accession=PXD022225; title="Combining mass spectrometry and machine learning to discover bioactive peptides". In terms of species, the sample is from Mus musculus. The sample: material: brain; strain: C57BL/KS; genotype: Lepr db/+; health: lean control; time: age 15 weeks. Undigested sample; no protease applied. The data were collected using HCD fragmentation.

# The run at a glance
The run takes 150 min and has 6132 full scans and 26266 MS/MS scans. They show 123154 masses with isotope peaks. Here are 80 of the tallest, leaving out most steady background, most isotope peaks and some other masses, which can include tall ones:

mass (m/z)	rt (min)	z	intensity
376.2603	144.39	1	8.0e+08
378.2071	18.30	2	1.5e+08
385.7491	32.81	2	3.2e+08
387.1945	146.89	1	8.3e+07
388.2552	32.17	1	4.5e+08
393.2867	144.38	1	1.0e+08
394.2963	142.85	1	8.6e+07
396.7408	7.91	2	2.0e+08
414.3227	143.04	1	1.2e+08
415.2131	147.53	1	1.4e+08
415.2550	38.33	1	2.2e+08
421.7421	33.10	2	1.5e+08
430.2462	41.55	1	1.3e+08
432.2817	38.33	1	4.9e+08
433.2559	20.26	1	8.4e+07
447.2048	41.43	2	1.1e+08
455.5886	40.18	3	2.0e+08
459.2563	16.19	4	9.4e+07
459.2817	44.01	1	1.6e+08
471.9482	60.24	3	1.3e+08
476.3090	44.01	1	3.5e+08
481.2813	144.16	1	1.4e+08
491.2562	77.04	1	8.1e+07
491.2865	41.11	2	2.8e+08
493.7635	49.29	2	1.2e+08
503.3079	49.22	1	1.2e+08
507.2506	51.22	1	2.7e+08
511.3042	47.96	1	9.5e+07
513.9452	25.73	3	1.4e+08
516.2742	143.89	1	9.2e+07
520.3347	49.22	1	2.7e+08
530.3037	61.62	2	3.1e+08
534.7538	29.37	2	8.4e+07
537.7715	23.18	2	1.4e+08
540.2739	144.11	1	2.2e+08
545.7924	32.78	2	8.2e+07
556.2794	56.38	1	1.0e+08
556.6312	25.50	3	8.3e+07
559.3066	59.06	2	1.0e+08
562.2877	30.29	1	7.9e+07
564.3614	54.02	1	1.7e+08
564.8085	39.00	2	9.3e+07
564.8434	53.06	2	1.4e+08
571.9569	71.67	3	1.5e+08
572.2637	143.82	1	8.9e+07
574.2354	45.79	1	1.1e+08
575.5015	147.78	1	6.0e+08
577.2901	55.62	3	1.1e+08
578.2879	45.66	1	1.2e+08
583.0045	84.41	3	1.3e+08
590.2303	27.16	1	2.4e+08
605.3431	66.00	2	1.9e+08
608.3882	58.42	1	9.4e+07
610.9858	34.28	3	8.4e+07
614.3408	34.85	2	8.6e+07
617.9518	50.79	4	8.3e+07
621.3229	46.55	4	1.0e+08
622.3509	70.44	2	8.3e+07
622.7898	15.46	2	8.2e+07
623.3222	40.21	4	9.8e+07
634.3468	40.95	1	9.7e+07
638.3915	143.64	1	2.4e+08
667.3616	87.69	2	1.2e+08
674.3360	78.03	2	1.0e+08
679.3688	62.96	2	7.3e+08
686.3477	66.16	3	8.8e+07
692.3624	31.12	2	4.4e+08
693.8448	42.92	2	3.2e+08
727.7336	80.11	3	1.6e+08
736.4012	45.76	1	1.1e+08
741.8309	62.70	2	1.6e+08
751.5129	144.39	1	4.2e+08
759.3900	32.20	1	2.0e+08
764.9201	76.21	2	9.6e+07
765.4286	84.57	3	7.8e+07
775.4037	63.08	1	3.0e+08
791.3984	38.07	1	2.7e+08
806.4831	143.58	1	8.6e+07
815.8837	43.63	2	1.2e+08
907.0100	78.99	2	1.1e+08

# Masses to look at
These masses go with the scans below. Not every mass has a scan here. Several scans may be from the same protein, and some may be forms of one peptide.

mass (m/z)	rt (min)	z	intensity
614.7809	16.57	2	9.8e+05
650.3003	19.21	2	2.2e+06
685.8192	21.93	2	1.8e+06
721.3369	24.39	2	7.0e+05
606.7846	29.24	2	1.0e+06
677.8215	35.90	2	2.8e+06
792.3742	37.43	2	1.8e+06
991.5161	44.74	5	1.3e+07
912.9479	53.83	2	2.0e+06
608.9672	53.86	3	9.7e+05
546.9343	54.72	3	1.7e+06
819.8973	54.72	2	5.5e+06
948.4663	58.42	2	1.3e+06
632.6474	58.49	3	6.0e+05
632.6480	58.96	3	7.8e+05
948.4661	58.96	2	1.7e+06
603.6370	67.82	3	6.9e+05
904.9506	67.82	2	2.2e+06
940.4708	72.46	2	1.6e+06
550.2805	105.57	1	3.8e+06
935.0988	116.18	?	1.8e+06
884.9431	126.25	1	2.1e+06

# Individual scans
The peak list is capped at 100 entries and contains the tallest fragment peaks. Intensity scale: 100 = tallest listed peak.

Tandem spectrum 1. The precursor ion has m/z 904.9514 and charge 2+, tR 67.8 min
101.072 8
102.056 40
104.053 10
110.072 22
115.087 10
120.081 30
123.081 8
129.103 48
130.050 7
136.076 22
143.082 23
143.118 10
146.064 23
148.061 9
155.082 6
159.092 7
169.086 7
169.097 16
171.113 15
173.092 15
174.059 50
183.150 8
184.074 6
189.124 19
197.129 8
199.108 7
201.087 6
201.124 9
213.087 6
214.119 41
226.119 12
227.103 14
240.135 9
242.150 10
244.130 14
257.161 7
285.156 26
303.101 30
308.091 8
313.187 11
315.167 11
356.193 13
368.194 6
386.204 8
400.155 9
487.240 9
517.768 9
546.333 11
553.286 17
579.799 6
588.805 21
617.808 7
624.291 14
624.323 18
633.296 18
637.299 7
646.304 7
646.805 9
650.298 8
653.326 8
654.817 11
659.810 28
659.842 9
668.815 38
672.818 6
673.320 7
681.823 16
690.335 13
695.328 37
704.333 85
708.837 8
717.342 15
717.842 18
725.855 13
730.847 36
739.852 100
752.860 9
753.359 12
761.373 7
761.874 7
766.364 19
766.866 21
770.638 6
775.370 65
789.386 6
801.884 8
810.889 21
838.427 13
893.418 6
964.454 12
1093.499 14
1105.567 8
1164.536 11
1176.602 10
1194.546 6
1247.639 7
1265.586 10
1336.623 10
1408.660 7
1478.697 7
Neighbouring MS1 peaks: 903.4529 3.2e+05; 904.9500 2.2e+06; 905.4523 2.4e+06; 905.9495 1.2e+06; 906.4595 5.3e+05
Leading candidate: [Acetyl]-MEPLHKDAETAAAAAAVA [confident, 99%]
Protein: Protein stum homolog (Stum, Q0VBF8)
Annotated peaks: 102.056 (E immonium) | 104.053 (M immonium) | 110.072 (H immonium) | 115.087 (internal-AA-CO) | 143.082 (internal-AA) | 146.064 (a1) | 155.082 (internal-TA-H2O) | 171.113 (y2-H2O) | 173.092 (internal-TA) | 174.059 (b1) | 189.124 (y2) | 199.108 (internal-EP-CO) | 201.087 (internal-AE) | 214.119 (internal-AAA) | 227.103 (internal-EP) | 242.150 (y3-H2O) | 244.130 (internal-KD) | 285.156 (internal-AAAA) | 303.101 (b2) | 313.187 (y4-H2O) | 315.167 (internal-KDA) | 400.155 (b3) | 624.291 (b11-H2O++) | 633.296 (b11++) | 650.298 (b5) | 659.810 (b12-H2O++) | 668.815 (b12++) | 695.328 (b13-H2O++) | 704.333 (b13++) | 730.847 (b14-H2O++) | 739.852 (b14++) | 761.373 (b6-NH3) | 766.364 (b15-H2O++) | 766.866 (b15-H2O++ isotope) | 775.370 (b15++) | 801.884 (b16-H2O++) | 810.889 (b16++) | 893.418 (b7) | 964.454 (b8) | 1093.499 (b9) | 1194.546 (b10) | 1265.586 (b11) | 1336.623 (b12) | 1478.697 (b14)

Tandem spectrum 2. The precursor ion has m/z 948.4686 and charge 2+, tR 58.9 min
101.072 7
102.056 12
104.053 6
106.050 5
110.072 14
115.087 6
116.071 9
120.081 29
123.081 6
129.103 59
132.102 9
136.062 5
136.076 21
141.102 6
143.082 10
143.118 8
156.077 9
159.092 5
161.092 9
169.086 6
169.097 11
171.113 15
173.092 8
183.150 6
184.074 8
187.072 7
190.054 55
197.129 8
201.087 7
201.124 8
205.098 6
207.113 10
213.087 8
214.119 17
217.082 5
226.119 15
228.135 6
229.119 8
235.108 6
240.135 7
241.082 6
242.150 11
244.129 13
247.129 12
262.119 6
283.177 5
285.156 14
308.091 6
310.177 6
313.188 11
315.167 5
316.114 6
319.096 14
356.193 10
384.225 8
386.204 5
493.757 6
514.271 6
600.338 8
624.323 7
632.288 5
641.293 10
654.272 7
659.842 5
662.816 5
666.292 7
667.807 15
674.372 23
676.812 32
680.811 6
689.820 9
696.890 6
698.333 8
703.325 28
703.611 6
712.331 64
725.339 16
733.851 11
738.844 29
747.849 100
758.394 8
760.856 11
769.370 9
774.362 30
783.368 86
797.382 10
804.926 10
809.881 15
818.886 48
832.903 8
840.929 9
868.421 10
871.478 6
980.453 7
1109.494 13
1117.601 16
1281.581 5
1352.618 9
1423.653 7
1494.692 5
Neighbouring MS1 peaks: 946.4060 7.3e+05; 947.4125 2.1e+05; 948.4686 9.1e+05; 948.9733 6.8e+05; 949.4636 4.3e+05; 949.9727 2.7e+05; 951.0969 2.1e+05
Relative to scan 1, this peptide measures about 87.03 Da heavier. Moved by the same mass, divided by the ion's charge: scan 1's b7 to 980.453 (b8 here), b10 to 1281.581 (b11 here), b11 to 1352.618 (b12 here), b11++ to 676.812 (b12++ here), b12 to 1423.653 (b13 here).
Leading candidate: [Acetyl]-M[Oxidation]EPLHKDAETAAAAAAVAA [confident, 99%]
Protein: Protein stum homolog (Stum, Q0VBF8)
Annotated peaks: 102.056 (E immonium) | 104.053 (M immonium) | 110.072 (H immonium) | 143.082 (y2-H2O) | 143.118 (internal-AV-CO) | 161.092 (y2) | 171.113 (internal-AV) | 173.092 (internal-TA) | 187.072 (internal-DA) | 190.054 (b1) | 201.087 (internal-AE) | 214.119 (internal-AAA) | 242.150 (y3-H2O) | 244.129 (internal-KD) | 285.156 (internal-AAAA) | 313.188 (y4-H2O) | 315.167 (internal-KDA) | 316.114 (internal-DAE) | 319.096 (b2) | 632.288 (b11-H2O++) | 641.293 (b11++) | 666.292 (b5) | 667.807 (b12-H2O++) | 676.812 (b12++) | 703.325 (b13-H2O++) | 712.331 (b13++) | 738.844 (b14-H2O++) | 747.849 (b14++) | 774.362 (b15-H2O++) | 783.368 (b15++) | 809.881 (b16-H2O++) | 818.886 (b16++) | 868.421 (b17++) | 980.453 (b8) | 1109.494 (b9) | 1281.581 (b11) | 1352.618 (b12) | 1423.653 (b13) | 1494.692 (b14)

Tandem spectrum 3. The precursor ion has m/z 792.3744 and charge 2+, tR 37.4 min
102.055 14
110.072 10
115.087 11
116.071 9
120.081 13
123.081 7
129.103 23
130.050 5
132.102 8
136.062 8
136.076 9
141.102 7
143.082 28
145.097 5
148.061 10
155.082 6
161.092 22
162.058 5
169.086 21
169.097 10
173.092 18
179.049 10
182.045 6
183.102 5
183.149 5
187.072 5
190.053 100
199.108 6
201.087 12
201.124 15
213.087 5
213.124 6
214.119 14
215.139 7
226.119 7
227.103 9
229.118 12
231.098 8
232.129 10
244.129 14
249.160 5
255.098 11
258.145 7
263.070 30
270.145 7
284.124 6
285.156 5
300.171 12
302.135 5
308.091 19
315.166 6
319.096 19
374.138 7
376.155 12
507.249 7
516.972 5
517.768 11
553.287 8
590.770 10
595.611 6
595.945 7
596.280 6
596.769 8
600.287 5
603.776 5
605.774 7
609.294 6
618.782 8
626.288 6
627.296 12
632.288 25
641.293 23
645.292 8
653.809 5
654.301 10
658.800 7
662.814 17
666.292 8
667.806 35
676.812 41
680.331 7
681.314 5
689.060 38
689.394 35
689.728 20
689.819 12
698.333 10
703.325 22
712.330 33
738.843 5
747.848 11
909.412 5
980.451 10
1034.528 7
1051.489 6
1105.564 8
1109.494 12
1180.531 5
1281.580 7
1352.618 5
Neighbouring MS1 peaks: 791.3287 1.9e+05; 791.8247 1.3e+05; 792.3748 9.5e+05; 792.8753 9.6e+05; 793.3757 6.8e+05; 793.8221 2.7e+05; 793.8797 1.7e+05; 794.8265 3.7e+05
Relative to scan 2, the neutral mass is about 312.19 Da lighter. Shared peaks include that scan's b9, b11, b11++, b12, b12++, b13++, b14++ and y2.
Leading candidate: [Acetyl]-M[Oxidation]EPLHKDAETAAAAA [confident, 99%]
Protein: Protein stum homolog (Stum, Q0VBF8)
Annotated peaks: 102.055 (E immonium) | 110.072 (H immonium) | 143.082 (y2-H2O) | 161.092 (y2) | 162.058 (a1) | 190.053 (b1) | 214.119 (y3-H2O) | 226.119 (internal-TAA-H2O) | 232.129 (y3) | 244.129 (internal-TAA) | 255.098 (b2-CH4SO) | 284.124 (internal-AET-H2O) | 285.156 (y4-H2O) | 302.135 (internal-AET) | 315.166 (internal-KDA) | 319.096 (b2) | 596.769 (b10-H2O++) | 605.774 (b10++) | 632.288 (b11-H2O++) | 641.293 (b11++) | 666.292 (b5) | 667.806 (b12-H2O++) | 676.812 (b12++) | 703.325 (b13-H2O++) | 712.330 (b13++) | 738.843 (b14-H2O++) | 747.848 (b14++) | 909.412 (b7) | 980.451 (b8) | 1109.494 (b9) | 1281.580 (b11) | 1352.618 (b12)

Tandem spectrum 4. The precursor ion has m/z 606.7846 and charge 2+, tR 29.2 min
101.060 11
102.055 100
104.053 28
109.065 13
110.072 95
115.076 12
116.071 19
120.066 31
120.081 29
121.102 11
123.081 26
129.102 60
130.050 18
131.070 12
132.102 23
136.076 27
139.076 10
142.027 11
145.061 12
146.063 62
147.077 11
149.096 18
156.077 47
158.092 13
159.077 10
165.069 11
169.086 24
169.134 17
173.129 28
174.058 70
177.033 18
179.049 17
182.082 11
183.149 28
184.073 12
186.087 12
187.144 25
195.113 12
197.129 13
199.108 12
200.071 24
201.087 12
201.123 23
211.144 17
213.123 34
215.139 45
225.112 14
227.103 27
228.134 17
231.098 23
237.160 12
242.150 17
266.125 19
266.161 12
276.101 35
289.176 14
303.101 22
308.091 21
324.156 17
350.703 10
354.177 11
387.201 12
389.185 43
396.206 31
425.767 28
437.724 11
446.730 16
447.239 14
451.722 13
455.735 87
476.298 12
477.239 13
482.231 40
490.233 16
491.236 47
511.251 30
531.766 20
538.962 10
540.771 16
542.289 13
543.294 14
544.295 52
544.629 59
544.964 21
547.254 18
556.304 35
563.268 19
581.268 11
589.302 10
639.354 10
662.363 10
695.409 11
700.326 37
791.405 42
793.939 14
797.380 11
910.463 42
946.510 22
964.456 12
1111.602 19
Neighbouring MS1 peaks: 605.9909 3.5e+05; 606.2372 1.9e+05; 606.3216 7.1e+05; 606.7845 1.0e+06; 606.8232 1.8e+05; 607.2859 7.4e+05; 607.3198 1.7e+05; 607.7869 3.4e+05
Relative to scan 1, the neutral mass is about 596.33 Da lighter. Recurring here: scan 1's b1, b2 and b8.
Leading candidate: [Acetyl]-MEPLHKDAET [confident, 99%]
Protein: Protein stum homolog (Stum, Q0VBF8)
Annotated peaks: 102.055 (y1-H2O) | 104.053 (M immonium) | 110.072 (H immonium) | 120.066 (y1) | 146.063 (a1) | 174.058 (b1) | 231.098 (y2-H2O) | 303.101 (b2) | 446.730 (y8-H2O++) | 455.735 (y8++) | 476.298 (internal-PLHK) | 511.251 (y9-H2O++) | 547.254 (b9++) | 563.268 (y5) | 662.363 (internal-PLHKDA) | 700.326 (y6) | 910.463 (y8) | 964.456 (b8)

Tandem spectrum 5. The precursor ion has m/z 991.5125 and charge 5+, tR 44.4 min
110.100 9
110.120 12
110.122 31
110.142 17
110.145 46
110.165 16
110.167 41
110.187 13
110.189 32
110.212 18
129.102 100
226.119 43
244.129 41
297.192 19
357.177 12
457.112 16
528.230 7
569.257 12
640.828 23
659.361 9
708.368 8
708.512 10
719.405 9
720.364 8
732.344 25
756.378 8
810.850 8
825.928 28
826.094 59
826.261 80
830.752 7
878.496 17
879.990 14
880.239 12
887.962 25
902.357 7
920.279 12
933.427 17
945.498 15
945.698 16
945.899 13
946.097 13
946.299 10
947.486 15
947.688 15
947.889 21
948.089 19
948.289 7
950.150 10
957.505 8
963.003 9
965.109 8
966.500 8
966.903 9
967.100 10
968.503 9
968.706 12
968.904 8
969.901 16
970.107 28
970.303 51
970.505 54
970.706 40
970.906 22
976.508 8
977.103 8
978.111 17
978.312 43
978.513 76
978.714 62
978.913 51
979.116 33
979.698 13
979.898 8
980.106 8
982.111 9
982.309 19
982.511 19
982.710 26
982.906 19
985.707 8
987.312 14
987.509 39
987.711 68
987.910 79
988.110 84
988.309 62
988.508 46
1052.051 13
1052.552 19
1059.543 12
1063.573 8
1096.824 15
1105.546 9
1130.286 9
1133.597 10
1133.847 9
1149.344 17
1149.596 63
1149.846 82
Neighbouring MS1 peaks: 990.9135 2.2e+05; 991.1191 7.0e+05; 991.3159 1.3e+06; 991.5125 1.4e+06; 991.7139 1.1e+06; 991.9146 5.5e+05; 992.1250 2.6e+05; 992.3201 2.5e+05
Leading candidate: unidentified

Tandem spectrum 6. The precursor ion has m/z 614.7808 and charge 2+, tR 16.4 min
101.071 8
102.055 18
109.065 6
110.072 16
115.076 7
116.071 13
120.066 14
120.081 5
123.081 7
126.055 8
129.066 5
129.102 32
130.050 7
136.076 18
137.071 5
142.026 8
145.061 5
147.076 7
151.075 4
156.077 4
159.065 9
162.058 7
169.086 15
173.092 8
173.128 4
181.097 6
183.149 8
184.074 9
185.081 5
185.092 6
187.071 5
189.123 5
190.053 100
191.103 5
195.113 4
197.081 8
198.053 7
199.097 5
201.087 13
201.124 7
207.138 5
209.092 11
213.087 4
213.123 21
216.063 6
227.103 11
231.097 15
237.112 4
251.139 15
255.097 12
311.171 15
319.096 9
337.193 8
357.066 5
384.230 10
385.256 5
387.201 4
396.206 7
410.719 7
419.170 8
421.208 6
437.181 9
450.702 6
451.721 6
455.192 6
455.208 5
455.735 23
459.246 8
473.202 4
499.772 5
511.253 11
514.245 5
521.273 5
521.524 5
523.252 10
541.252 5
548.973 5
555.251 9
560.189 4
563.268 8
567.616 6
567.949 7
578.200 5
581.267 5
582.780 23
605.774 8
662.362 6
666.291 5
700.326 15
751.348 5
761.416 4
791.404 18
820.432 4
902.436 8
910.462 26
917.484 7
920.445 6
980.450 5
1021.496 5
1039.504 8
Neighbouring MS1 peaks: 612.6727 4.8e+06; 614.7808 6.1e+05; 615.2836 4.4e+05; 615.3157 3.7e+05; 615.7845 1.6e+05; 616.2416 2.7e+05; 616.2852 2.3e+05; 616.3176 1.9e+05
Compared with scan 4, the neutral mass is about 15.99 Da heavier. Shared peaks include scan 4's y1, y5, y6, y8 and y8++. Shifted by that mass, divided by the ion's charge: that scan's b1 to 190.053, b2 to 319.096, b8 to 980.450, b9++ to 555.251.
Leading candidate: [Acetyl]-M[Oxidation]EPLHKDAET [confident, 99%]
Protein: Protein stum homolog (Stum, Q0VBF8)
Annotated peaks: 102.055 (y1-H2O) | 110.072 (H immonium) | 120.066 (y1) | 162.058 (a1) | 190.053 (b1) | 231.097 (y2-H2O) | 255.097 (b2-CH4SO) | 319.096 (b2) | 455.208 (b7++) | 455.735 (y8++) | 511.253 (y9-H2O++) | 555.251 (b9++) | 563.268 (y5) | 582.780 (precursor-CH4SO++) | 605.774 (precursor-H2O++) | 662.362 (internal-PLHKDA) | 666.291 (b5) | 700.326 (y6) | 910.462 (y8) | 980.450 (b8) | 1021.496 (y9-H2O) | 1039.504 (y9)

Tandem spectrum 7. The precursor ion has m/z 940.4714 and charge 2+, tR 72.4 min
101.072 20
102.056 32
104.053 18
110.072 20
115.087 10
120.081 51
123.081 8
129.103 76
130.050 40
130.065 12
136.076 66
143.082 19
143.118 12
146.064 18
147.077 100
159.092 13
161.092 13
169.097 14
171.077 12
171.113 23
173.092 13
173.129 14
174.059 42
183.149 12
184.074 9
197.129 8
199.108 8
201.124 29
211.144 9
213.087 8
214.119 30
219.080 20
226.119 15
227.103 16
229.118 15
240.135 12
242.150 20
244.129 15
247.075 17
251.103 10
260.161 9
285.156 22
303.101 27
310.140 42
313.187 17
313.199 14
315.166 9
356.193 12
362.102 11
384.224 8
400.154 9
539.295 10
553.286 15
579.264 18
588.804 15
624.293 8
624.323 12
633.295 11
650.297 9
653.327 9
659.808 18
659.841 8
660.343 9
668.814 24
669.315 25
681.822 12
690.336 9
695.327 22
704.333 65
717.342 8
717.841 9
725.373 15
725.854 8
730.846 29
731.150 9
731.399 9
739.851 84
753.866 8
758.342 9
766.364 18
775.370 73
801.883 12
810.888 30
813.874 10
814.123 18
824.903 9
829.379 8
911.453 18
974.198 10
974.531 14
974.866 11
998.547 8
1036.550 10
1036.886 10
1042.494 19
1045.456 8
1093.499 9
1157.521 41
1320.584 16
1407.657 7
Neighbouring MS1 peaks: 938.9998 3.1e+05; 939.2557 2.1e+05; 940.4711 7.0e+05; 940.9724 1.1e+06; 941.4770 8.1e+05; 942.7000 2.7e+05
Relative to scan 2, this peptide measures about 15.99 Da lighter. Shared peaks include scan 2's y2. Shifted by that mass, divided by the ion's charge: that scan's b1 to 174.059, b2 to 303.101, b5 to 650.297, b9 to 1093.499, b11++ to 633.295.
Leading candidate: [Acetyl]-MEPLHKDAETAAAAAAVAA [confident, 99%]
Protein: Protein stum homolog (Stum, Q0VBF8)
Annotated peaks: 102.056 (E immonium) | 104.053 (M immonium) | 110.072 (H immonium) | 143.082 (y2-H2O) | 146.064 (a1) | 161.092 (y2) | 174.059 (b1) | 214.119 (internal-AAA) | 226.119 (internal-TAA-H2O) | 242.150 (y3-H2O) | 244.129 (internal-TAA) | 260.161 (y3) | 285.156 (internal-AAAA) | 303.101 (b2) | 313.187 (y4-H2O) | 315.166 (internal-KDA) | 400.154 (b3) | 624.293 (b11-H2O++) | 633.295 (b11++) | 650.297 (b5) | 659.808 (b12-H2O++) | 668.814 (b12++) | 669.315 (b12++ isotope) | 695.327 (b13-H2O++) | 704.333 (b13++) | 730.846 (b14-H2O++) | 739.851 (b14++) | 766.364 (b15-H2O++) | 775.370 (b15++) | 801.883 (b16-H2O++) | 810.888 (b16++) | 1093.499 (b9) | 1407.657 (b13)

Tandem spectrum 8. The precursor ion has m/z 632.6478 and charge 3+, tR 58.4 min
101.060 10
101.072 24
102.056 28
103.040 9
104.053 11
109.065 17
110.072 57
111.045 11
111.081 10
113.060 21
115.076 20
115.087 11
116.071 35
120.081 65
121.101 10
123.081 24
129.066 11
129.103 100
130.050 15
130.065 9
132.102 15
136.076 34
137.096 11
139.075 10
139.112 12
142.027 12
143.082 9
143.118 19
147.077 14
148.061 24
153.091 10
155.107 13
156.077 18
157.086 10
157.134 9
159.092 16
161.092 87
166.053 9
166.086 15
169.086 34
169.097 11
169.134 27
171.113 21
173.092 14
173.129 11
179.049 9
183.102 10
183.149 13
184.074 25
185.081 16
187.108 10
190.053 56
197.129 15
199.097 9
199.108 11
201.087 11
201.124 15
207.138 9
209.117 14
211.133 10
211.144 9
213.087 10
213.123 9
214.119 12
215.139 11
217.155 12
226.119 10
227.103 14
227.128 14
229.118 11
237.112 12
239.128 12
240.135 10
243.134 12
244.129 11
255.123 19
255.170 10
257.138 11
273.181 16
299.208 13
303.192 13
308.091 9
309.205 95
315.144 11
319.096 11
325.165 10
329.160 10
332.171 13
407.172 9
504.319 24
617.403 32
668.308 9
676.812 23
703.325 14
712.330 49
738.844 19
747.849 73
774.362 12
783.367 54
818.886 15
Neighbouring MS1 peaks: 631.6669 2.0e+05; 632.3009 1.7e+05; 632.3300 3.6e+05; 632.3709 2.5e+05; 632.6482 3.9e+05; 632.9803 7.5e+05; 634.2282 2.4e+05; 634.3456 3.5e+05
Same neutral mass as scan 2, in a different charge state. Shared peaks include scan 2's b1, b2, b12++, b13++, b14++, b15++, b16++ and y2.
Leading candidate: [Acetyl]-M[Oxidation]EPLHKDAETAAAAAAVAA [probable, 90%]
Protein: Protein stum homolog (Stum, Q0VBF8)
Annotated peaks: 102.056 (E immonium) | 104.053 (M immonium) | 110.072 (H immonium) | 143.082 (y2-H2O) | 161.092 (y2) | 190.053 (b1) | 214.119 (internal-AAA) | 226.119 (internal-TAA-H2O) | 244.129 (internal-TAA) | 319.096 (b2) | 676.812 (b12++) | 703.325 (b13-H2O++) | 712.330 (b13++) | 738.844 (b14-H2O++) | 747.849 (b14++) | 774.362 (b15-H2O++) | 783.367 (b15++) | 818.886 (b16++)

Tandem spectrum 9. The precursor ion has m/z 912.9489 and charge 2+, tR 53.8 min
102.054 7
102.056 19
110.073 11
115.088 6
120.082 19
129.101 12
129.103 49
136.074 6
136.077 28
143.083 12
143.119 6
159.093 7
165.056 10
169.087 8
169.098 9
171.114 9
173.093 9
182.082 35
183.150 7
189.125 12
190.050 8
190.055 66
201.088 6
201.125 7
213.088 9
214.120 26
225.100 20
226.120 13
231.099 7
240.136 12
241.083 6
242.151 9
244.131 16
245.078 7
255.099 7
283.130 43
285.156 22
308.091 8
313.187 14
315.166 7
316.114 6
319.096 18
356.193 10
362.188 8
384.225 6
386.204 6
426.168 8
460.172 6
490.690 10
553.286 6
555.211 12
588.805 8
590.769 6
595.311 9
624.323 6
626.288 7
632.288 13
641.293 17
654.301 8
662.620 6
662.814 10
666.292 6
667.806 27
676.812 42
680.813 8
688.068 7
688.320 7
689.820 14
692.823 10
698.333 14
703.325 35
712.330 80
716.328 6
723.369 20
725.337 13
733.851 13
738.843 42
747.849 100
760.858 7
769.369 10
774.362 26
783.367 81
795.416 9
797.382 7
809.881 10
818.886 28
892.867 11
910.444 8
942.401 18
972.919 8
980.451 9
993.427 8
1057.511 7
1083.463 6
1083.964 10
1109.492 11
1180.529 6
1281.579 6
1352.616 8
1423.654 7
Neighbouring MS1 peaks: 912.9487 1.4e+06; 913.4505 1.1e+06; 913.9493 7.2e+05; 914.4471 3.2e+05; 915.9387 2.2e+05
Compared with scan 1, the neutral mass is about 15.99 Da heavier. Shared peaks include that scan's y2. Shifted by that mass: that scan's b1 to 190.055, b2 to 319.096, b5 to 666.292, b8 to 980.451, b9 to 1109.492.
Leading candidate: [Acetyl]-M[Oxidation]EPLHKDAETAAAAAAVA [confident, 98%]
Protein: Protein stum homolog (Stum, Q0VBF8)
Annotated peaks: 102.054 (E immonium) | 110.073 (H immonium) | 115.088 (internal-AA-CO) | 143.083 (internal-AA) | 171.114 (y2-H2O) | 173.093 (internal-TA) | 189.125 (y2) | 190.055 (b1) | 201.088 (internal-AE) | 213.088 (internal-ET-H2O) | 214.120 (internal-AAA) | 231.099 (internal-ET) | 242.151 (y3-H2O) | 244.131 (internal-KD) | 255.099 (b2-CH4SO) | 285.156 (internal-AAAA) | 313.187 (y4-H2O) | 315.166 (internal-KDA) | 316.114 (internal-DAE) | 319.096 (b2) | 632.288 (b11-H2O++) | 641.293 (b11++) | 666.292 (b5) | 667.806 (b12-H2O++) | 676.812 (b12++) | 703.325 (b13-H2O++) | 712.330 (b13++) | 738.843 (b14-H2O++) | 747.849 (b14++) | 774.362 (b15-H2O++) | 783.367 (b15++) | 809.881 (b16-H2O++) | 818.886 (b16++) | 980.451 (b8) | 1109.492 (b9) | 1281.579 (b11) | 1352.616 (b12) | 1423.654 (b13)

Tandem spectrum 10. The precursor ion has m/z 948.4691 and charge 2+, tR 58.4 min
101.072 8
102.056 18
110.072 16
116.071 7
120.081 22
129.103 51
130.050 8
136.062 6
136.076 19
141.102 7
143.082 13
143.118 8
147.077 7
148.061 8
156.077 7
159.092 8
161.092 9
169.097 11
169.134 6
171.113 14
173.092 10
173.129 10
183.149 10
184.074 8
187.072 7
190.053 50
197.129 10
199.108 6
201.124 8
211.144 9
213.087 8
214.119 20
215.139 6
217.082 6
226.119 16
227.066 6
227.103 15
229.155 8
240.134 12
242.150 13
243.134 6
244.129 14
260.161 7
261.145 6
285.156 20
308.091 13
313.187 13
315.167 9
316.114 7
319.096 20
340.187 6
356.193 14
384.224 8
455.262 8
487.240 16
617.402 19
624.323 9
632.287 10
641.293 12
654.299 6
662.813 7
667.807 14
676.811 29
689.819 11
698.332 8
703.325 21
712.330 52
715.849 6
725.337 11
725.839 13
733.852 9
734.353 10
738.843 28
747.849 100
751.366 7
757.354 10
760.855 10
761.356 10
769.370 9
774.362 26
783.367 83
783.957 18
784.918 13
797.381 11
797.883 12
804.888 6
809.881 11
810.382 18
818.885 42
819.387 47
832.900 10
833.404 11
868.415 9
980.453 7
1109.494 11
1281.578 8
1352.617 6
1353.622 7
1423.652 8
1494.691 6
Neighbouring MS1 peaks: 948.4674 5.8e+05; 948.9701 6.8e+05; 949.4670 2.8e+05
The same precursor as scan 2. Shared peaks include that scan's b13, b13++, b14, b14++, b15++, b16++, b17++ and y2.
Leading candidate: [Acetyl]-M[Oxidation]EPLHKDAETAAAAAAVAA [confident, 99%]
Protein: Protein stum homolog (Stum, Q0VBF8)
Annotated peaks: 102.056 (E immonium) | 110.072 (H immonium) | 143.082 (y2-H2O) | 143.118 (internal-AV-CO) | 161.092 (y2) | 171.113 (internal-AV) | 173.092 (internal-TA) | 183.149 (internal-PL-CO) | 187.072 (internal-DA) | 190.053 (b1) | 199.108 (internal-EP-CO) | 211.144 (internal-PL) | 214.119 (internal-AAA) | 227.103 (internal-EP) | 242.150 (y3-H2O) | 244.129 (internal-KD) | 260.161 (y3) | 285.156 (internal-AAAA) | 313.187 (y4-H2O) | 315.167 (internal-KDA) | 316.114 (internal-DAE) | 319.096 (b2) | 340.187 (internal-EPL) | 632.287 (b11-H2O++) | 641.293 (b11++) | 667.807 (b12-H2O++) | 676.811 (b12++) | 703.325 (b13-H2O++) | 712.330 (b13++) | 738.843 (b14-H2O++) | 747.849 (b14++) | 774.362 (b15-H2O++) | 783.367 (b15++) | 809.881 (b16-H2O++) | 810.382 (b16-H2O++ isotope) | 818.885 (b16++) | 819.387 (b16++ isotope) | 868.415 (b17++) | 980.453 (b8) | 1109.494 (b9) | 1281.578 (b11) | 1352.617 (b12) | 1353.622 (b12 isotope) | 1423.652 (b13) | 1494.691 (b14)

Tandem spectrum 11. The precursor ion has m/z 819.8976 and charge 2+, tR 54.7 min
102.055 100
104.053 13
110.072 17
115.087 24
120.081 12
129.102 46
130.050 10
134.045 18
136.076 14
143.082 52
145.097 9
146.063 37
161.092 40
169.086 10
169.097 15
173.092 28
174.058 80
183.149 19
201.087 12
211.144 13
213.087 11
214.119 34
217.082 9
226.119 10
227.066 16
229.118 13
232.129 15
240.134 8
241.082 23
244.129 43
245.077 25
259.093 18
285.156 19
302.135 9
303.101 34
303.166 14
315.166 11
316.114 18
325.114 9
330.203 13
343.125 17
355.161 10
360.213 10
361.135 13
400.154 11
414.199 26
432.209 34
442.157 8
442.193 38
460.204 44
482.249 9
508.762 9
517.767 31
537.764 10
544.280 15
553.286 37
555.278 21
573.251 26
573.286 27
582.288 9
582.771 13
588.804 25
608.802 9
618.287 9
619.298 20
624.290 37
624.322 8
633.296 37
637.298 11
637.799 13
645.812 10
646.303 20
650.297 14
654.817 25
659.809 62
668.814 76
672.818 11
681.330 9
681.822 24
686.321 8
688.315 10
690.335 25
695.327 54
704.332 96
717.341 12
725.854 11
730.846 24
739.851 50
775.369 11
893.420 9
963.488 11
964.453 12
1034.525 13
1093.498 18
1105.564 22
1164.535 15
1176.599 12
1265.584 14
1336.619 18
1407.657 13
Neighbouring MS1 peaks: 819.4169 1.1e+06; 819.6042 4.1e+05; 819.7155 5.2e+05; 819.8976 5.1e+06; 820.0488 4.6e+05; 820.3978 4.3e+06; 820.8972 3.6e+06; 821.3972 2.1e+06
Compared with scan 1, this peptide measures about 170.11 Da lighter. Recurring here: scan 1's b9, b11, b11++, b12, b12++, b13++, b14++ and b15++.
Leading candidate: [Acetyl]-MEPLHKDAETAAAAAA [probable, 95%]
Protein: Protein stum homolog (Stum, Q0VBF8)
Annotated peaks: 102.055 (E immonium) | 104.053 (M immonium) | 110.072 (H immonium) | 143.082 (y2-H2O) | 146.063 (a1) | 161.092 (y2) | 174.058 (b1) | 214.119 (y3-H2O) | 226.119 (internal-TAA-H2O) | 232.129 (y3) | 244.129 (internal-TAA) | 285.156 (y4-H2O) | 302.135 (internal-AET) | 303.101 (b2) | 303.166 (y4) | 315.166 (internal-KDA) | 316.114 (internal-DAE) | 400.154 (b3) | 624.290 (b11-H2O++) | 633.296 (b11++) | 650.297 (b5) | 659.809 (b12-H2O++) | 668.814 (b12++) | 695.327 (b13-H2O++) | 704.332 (b13++) | 730.846 (b14-H2O++) | 739.851 (b14++) | 775.369 (b15++) | 893.420 (b7) | 964.453 (b8) | 1093.498 (b9) | 1265.584 (b11) | 1336.619 (b12) | 1407.657 (b13)

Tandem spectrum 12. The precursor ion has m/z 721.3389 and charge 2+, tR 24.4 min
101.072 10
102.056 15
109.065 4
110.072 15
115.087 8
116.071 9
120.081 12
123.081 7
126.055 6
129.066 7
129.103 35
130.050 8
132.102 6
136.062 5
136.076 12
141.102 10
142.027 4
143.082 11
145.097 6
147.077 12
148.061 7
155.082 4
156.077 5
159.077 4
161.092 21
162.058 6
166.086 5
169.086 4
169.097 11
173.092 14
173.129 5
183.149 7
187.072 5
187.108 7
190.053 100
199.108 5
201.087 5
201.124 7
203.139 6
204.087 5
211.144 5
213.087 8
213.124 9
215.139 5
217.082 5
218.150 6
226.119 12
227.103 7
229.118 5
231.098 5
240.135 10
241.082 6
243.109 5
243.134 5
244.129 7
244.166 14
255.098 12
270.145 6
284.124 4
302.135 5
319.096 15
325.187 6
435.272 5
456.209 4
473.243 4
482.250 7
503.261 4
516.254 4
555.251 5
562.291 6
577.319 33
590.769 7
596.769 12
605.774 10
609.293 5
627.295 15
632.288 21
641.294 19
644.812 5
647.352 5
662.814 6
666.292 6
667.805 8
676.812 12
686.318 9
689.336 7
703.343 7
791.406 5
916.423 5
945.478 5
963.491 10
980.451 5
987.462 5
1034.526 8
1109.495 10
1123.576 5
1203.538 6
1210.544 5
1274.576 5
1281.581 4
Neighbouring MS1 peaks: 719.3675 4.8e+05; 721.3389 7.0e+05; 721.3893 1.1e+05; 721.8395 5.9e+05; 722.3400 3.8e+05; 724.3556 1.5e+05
Against scan 3, this peptide measures about 142.07 Da lighter. Recurring here: scan 3's b5, b8, b9, b10++, b11, b11++, b12++ and y2. Shifted by that mass: that scan's b12 to 1210.544 (b10 here).
Leading candidate: [Acetyl]-M[Oxidation]EPLHKDAETAAA [confident, 99%]
Protein: Protein stum homolog (Stum, Q0VBF8)
Annotated peaks: 102.056 (E immonium) | 110.072 (H immonium) | 143.082 (y2-H2O) | 161.092 (y2) | 162.058 (a1) | 190.053 (b1) | 226.119 (internal-TAA-H2O) | 244.129 (internal-TAA) | 255.098 (b2-CH4SO) | 284.124 (internal-AET-H2O) | 302.135 (internal-AET) | 319.096 (b2) | 555.251 (b9++) | 562.291 (y11++) | 596.769 (b10-H2O++) | 605.774 (b10++) | 632.288 (b11-H2O++) | 641.294 (b11++) | 666.292 (b5) | 667.805 (b12-H2O++) | 676.812 (b12++) | 689.336 (precursor-CH4SO++) | 980.451 (b8) | 1109.495 (b9) | 1123.576 (y11) | 1210.544 (b10) | 1281.581 (b11)

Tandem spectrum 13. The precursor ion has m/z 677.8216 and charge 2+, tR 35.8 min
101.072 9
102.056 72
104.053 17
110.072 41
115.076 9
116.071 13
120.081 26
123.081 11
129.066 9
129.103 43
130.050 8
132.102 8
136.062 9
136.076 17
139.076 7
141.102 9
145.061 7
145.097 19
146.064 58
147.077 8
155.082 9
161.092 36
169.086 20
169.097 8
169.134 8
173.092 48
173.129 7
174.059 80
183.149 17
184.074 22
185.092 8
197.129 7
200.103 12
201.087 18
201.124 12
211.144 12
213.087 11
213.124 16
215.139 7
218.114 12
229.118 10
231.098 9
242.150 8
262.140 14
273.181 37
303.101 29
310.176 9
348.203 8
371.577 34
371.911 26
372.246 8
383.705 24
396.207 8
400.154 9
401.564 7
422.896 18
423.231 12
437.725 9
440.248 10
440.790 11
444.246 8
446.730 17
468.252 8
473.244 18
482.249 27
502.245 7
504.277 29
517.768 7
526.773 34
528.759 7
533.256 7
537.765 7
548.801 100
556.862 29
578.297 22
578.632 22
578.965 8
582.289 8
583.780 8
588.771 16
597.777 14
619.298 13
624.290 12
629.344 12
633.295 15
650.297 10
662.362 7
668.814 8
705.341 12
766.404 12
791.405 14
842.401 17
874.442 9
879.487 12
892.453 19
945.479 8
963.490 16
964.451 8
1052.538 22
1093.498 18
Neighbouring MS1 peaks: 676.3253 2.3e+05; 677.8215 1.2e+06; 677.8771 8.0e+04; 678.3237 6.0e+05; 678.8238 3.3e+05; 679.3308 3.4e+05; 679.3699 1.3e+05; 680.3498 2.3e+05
Against scan 4, the neutral mass is about 142.07 Da heavier. Shared peaks include that scan's b1, b2 and b8. Moved by the same mass, divided by the ion's charge: that scan's y1 to 262.140 (y3 here), y5 to 705.341 (y7 here), y6 to 842.401 (y8 here), y8 to 1052.538 (y10 here), y8++ to 526.773 (y10++ here).
Leading candidate: [Acetyl]-MEPLHKDAETAA [confident, 99%]
Protein: Protein stum homolog (Stum, Q0VBF8)
Annotated peaks: 102.056 (E immonium) | 104.053 (M immonium) | 110.072 (H immonium) | 146.064 (a1) | 161.092 (y2) | 174.059 (b1) | 262.140 (y3) | 303.101 (b2) | 348.203 (internal-PLH) | 400.154 (b3) | 517.768 (y10-H2O++) | 526.773 (y10++) | 582.289 (y11-H2O++) | 588.771 (b10-H2O++) | 597.777 (b10++) | 624.290 (b11-H2O++) | 633.295 (b11++) | 650.297 (b5) | 662.362 (internal-PLHKDA) | 668.814 (precursor-H2O++) | 705.341 (y7) | 842.401 (y8) | 964.451 (b8) | 1052.538 (y10) | 1093.498 (b9)

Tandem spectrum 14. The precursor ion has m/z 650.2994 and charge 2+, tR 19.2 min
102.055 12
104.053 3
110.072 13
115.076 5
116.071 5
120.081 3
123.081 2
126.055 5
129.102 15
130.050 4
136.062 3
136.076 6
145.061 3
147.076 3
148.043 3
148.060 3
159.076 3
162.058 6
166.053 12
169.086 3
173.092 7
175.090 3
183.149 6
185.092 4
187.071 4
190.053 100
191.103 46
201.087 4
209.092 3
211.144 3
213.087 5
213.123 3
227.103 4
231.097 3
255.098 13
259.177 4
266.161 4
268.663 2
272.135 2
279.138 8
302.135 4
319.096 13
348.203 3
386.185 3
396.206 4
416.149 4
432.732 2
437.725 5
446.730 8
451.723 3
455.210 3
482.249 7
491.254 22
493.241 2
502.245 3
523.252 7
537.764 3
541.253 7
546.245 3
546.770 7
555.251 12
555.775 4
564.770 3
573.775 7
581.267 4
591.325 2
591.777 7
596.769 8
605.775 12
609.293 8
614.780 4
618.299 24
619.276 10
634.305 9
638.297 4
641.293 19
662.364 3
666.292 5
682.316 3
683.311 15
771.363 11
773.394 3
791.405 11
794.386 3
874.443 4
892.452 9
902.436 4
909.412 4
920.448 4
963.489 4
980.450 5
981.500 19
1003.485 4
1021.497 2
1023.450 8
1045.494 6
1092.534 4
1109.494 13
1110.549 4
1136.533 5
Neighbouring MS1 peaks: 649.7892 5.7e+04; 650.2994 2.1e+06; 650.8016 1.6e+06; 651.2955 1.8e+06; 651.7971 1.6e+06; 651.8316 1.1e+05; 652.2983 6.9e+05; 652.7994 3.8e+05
Against scan 6, the neutral mass is about 71.04 Da heavier. Shared peaks include that scan's b1, b2, b5, b7++, b8 and b9++. Moved by the same mass, divided by the ion's charge: scan 6's y1 to 191.103 (y2 here), y5 to 634.305 (y6 here), y6 to 771.363 (y7 here), y8 to 981.500 (y9 here), y8++ to 491.254 (y9++ here).
Leading candidate: [Acetyl]-M[Oxidation]EPLHKDAETA [confident, 99%]
Protein: Protein stum homolog (Stum, Q0VBF8)
Annotated peaks: 102.055 (E immonium) | 104.053 (M immonium) | 110.072 (H immonium) | 159.076 (internal-DA-CO) | 162.058 (a1) | 173.092 (y2-H2O) | 183.149 (internal-PL-CO) | 187.071 (internal-DA) | 190.053 (b1) | 191.103 (y2) | 201.087 (internal-AE) | 209.092 (internal-EP-H2O) | 211.144 (internal-PL) | 213.087 (internal-ET-H2O) | 227.103 (internal-EP) | 231.097 (internal-ET) | 255.098 (b2-CH4SO) | 266.161 (internal-HK) | 302.135 (y3-H2O) | 319.096 (b2) | 348.203 (internal-PLH) | 386.185 (y7++) | 416.149 (b3) | 455.210 (b7++) | 482.249 (y9-H2O++) | 491.254 (y9++) | 546.245 (b9-H2O++) | 546.770 (y10-H2O++) | 555.251 (b9++) | 555.775 (y10++) | 591.325 (internal-PLHKD) | 596.769 (b10-H2O++) | 605.775 (b10++) | 618.299 (precursor-CH4SO++) | 634.305 (y6) | 638.297 (a5) | 641.293 (precursor-H2O++) | 662.364 (internal-PLHKDA) | 666.292 (b5) | 771.363 (y7) | 794.386 (b6) | 909.412 (b7) | 963.489 (y9-H2O) | 980.450 (b8) | 981.500 (y9) | 1045.494 (b9-CH4SO) | 1092.534 (y10-H2O) | 1109.494 (b9) | 1110.549 (y10)
Further peaks fit a co-eluting peptide: RDPEGQPGGELM[Oxidation] (2+, m/z 651.30): 166.053 (y1) | 272.135 (b2) | 279.138 (y2) | 619.276 (y6) | 683.311 (b6) | 1023.450 (b10) | 1136.533 (b11)

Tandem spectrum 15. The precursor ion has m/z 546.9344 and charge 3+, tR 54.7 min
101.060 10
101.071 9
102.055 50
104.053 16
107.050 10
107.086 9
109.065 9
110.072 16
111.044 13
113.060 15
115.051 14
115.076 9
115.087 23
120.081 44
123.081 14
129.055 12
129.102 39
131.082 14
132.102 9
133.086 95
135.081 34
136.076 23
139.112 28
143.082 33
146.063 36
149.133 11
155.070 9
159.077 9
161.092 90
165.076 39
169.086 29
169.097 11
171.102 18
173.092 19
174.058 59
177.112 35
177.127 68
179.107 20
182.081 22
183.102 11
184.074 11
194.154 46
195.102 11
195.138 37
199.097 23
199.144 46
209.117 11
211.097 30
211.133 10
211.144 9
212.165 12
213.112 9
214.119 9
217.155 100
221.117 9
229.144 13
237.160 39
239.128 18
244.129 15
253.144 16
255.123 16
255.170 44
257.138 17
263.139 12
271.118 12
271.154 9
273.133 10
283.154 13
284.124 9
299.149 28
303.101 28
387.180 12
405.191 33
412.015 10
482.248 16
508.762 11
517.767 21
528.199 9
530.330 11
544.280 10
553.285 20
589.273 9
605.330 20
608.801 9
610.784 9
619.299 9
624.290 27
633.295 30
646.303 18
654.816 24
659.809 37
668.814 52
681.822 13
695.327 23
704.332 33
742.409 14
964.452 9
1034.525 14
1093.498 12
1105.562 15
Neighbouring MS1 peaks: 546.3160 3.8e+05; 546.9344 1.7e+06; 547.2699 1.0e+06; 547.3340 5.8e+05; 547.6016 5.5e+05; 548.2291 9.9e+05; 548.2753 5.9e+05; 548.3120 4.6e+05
Same neutral mass as scan 11, in a different charge state and at about the same time. The peaks in common include that scan's b1, b2, b8, b9, b11++, b12++, b13++ and y2.
Leading candidate: [Acetyl]-MEPLHKDAETAAAAAA [confident, 99%]
Protein: Protein stum homolog (Stum, Q0VBF8)
Annotated peaks: 102.055 (E immonium) | 104.053 (M immonium) | 110.072 (H immonium) | 143.082 (y2-H2O) | 146.063 (a1) | 161.092 (y2) | 174.058 (b1) | 214.119 (y3-H2O) | 244.129 (internal-TAA) | 303.101 (b2) | 624.290 (b11-H2O++) | 633.295 (b11++) | 659.809 (b12-H2O++) | 668.814 (b12++) | 695.327 (b13-H2O++) | 704.332 (b13++) | 964.452 (b8) | 1093.498 (b9)

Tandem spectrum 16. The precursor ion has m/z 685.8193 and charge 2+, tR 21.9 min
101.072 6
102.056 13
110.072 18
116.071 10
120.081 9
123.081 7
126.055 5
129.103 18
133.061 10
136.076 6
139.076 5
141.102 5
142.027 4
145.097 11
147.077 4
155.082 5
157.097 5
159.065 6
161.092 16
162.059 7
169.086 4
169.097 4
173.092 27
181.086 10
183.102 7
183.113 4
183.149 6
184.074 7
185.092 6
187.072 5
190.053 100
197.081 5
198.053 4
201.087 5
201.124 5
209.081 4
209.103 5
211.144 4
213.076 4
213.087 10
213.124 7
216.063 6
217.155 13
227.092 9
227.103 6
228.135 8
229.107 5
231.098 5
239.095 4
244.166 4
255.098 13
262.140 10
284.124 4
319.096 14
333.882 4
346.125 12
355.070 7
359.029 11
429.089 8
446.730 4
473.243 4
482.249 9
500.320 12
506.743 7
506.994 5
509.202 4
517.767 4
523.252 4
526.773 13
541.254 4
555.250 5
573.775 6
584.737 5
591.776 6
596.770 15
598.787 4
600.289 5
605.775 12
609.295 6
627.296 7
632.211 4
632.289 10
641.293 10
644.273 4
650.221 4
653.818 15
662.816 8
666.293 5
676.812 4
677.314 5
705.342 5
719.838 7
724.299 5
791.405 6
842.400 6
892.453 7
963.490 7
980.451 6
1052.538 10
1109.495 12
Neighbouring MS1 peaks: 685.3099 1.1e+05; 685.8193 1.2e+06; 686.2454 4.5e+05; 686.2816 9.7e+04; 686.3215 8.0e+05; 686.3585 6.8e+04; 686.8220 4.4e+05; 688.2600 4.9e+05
Compared with scan 13, this peptide measures about 16.00 Da heavier. Shared peaks include scan 13's y2, y3, y7, y8, y10 and y10++. Moved by the same mass: scan 13's b1 to 190.053, b2 to 319.096, b5 to 666.293, b8 to 980.451, b9 to 1109.495.
Leading candidate: [Acetyl]-M[Oxidation]EPLHKDAETAA [confident, 99%]
Protein: Protein stum homolog (Stum, Q0VBF8)
Annotated peaks: 102.056 (E immonium) | 110.072 (H immonium) | 161.092 (y2) | 162.059 (a1) | 190.053 (b1) | 255.098 (b2-CH4SO) | 262.140 (y3) | 319.096 (b2) | 517.767 (y10-H2O++) | 526.773 (y10++) | 555.250 (b9++) | 596.770 (b10-H2O++) | 605.775 (b10++) | 632.289 (b11-H2O++) | 641.293 (b11++) | 653.818 (precursor-CH4SO++) | 666.293 (b5) | 676.812 (precursor-H2O++) | 677.314 (precursor-H2O++ isotope) | 705.342 (y7) | 842.400 (y8) | 980.451 (b8) | 1052.538 (y10) | 1109.495 (b9)

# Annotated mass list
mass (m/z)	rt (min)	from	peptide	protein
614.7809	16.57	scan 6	[Acetyl]-M[Oxidation]EPLHKDAET	Stum
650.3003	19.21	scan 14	[Acetyl]-M[Oxidation]EPLHKDAETA	Stum
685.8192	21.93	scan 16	[Acetyl]-M[Oxidation]EPLHKDAETAA	Stum
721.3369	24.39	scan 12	[Acetyl]-M[Oxidation]EPLHKDAETAAA	Stum
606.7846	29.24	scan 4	[Acetyl]-MEPLHKDAET	Stum
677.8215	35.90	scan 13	[Acetyl]-MEPLHKDAETAA	Stum
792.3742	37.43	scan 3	[Acetyl]-M[Oxidation]EPLHKDAETAAAAA	Stum
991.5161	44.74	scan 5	no label	-
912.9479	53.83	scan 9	[Acetyl]-M[Oxidation]EPLHKDAETAAAAAAVA	Stum
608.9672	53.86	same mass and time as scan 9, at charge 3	[Acetyl]-M[Oxidation]EPLHKDAETAAAAAAVA	Stum
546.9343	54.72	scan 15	[Acetyl]-MEPLHKDAETAAAAAA	Stum
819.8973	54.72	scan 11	[Acetyl]-MEPLHKDAETAAAAAA	Stum
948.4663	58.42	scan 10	[Acetyl]-M[Oxidation]EPLHKDAETAAAAAAVAA	Stum
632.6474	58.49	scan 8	[Acetyl]-M[Oxidation]EPLHKDAETAAAAAAVAA	Stum
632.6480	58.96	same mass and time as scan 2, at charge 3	[Acetyl]-M[Oxidation]EPLHKDAETAAAAAAVAA	Stum
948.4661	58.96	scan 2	[Acetyl]-M[Oxidation]EPLHKDAETAAAAAAVAA	Stum
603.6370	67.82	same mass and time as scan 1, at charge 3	[Acetyl]-MEPLHKDAETAAAAAAVA	Stum
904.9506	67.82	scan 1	[Acetyl]-MEPLHKDAETAAAAAAVA	Stum
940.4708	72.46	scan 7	[Acetyl]-MEPLHKDAETAAAAAAVAA	Stum
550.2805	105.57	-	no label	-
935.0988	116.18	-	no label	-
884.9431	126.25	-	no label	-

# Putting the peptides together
- Scans 1, 2, 3, 4, 6, 7, 8, 9, 10, 11, 12, 13, 14, 15 and 16: 8 peptides of Protein stum homolog (Stum, Q0VBF8). These scans cover residues 1-19 of its 141 residues.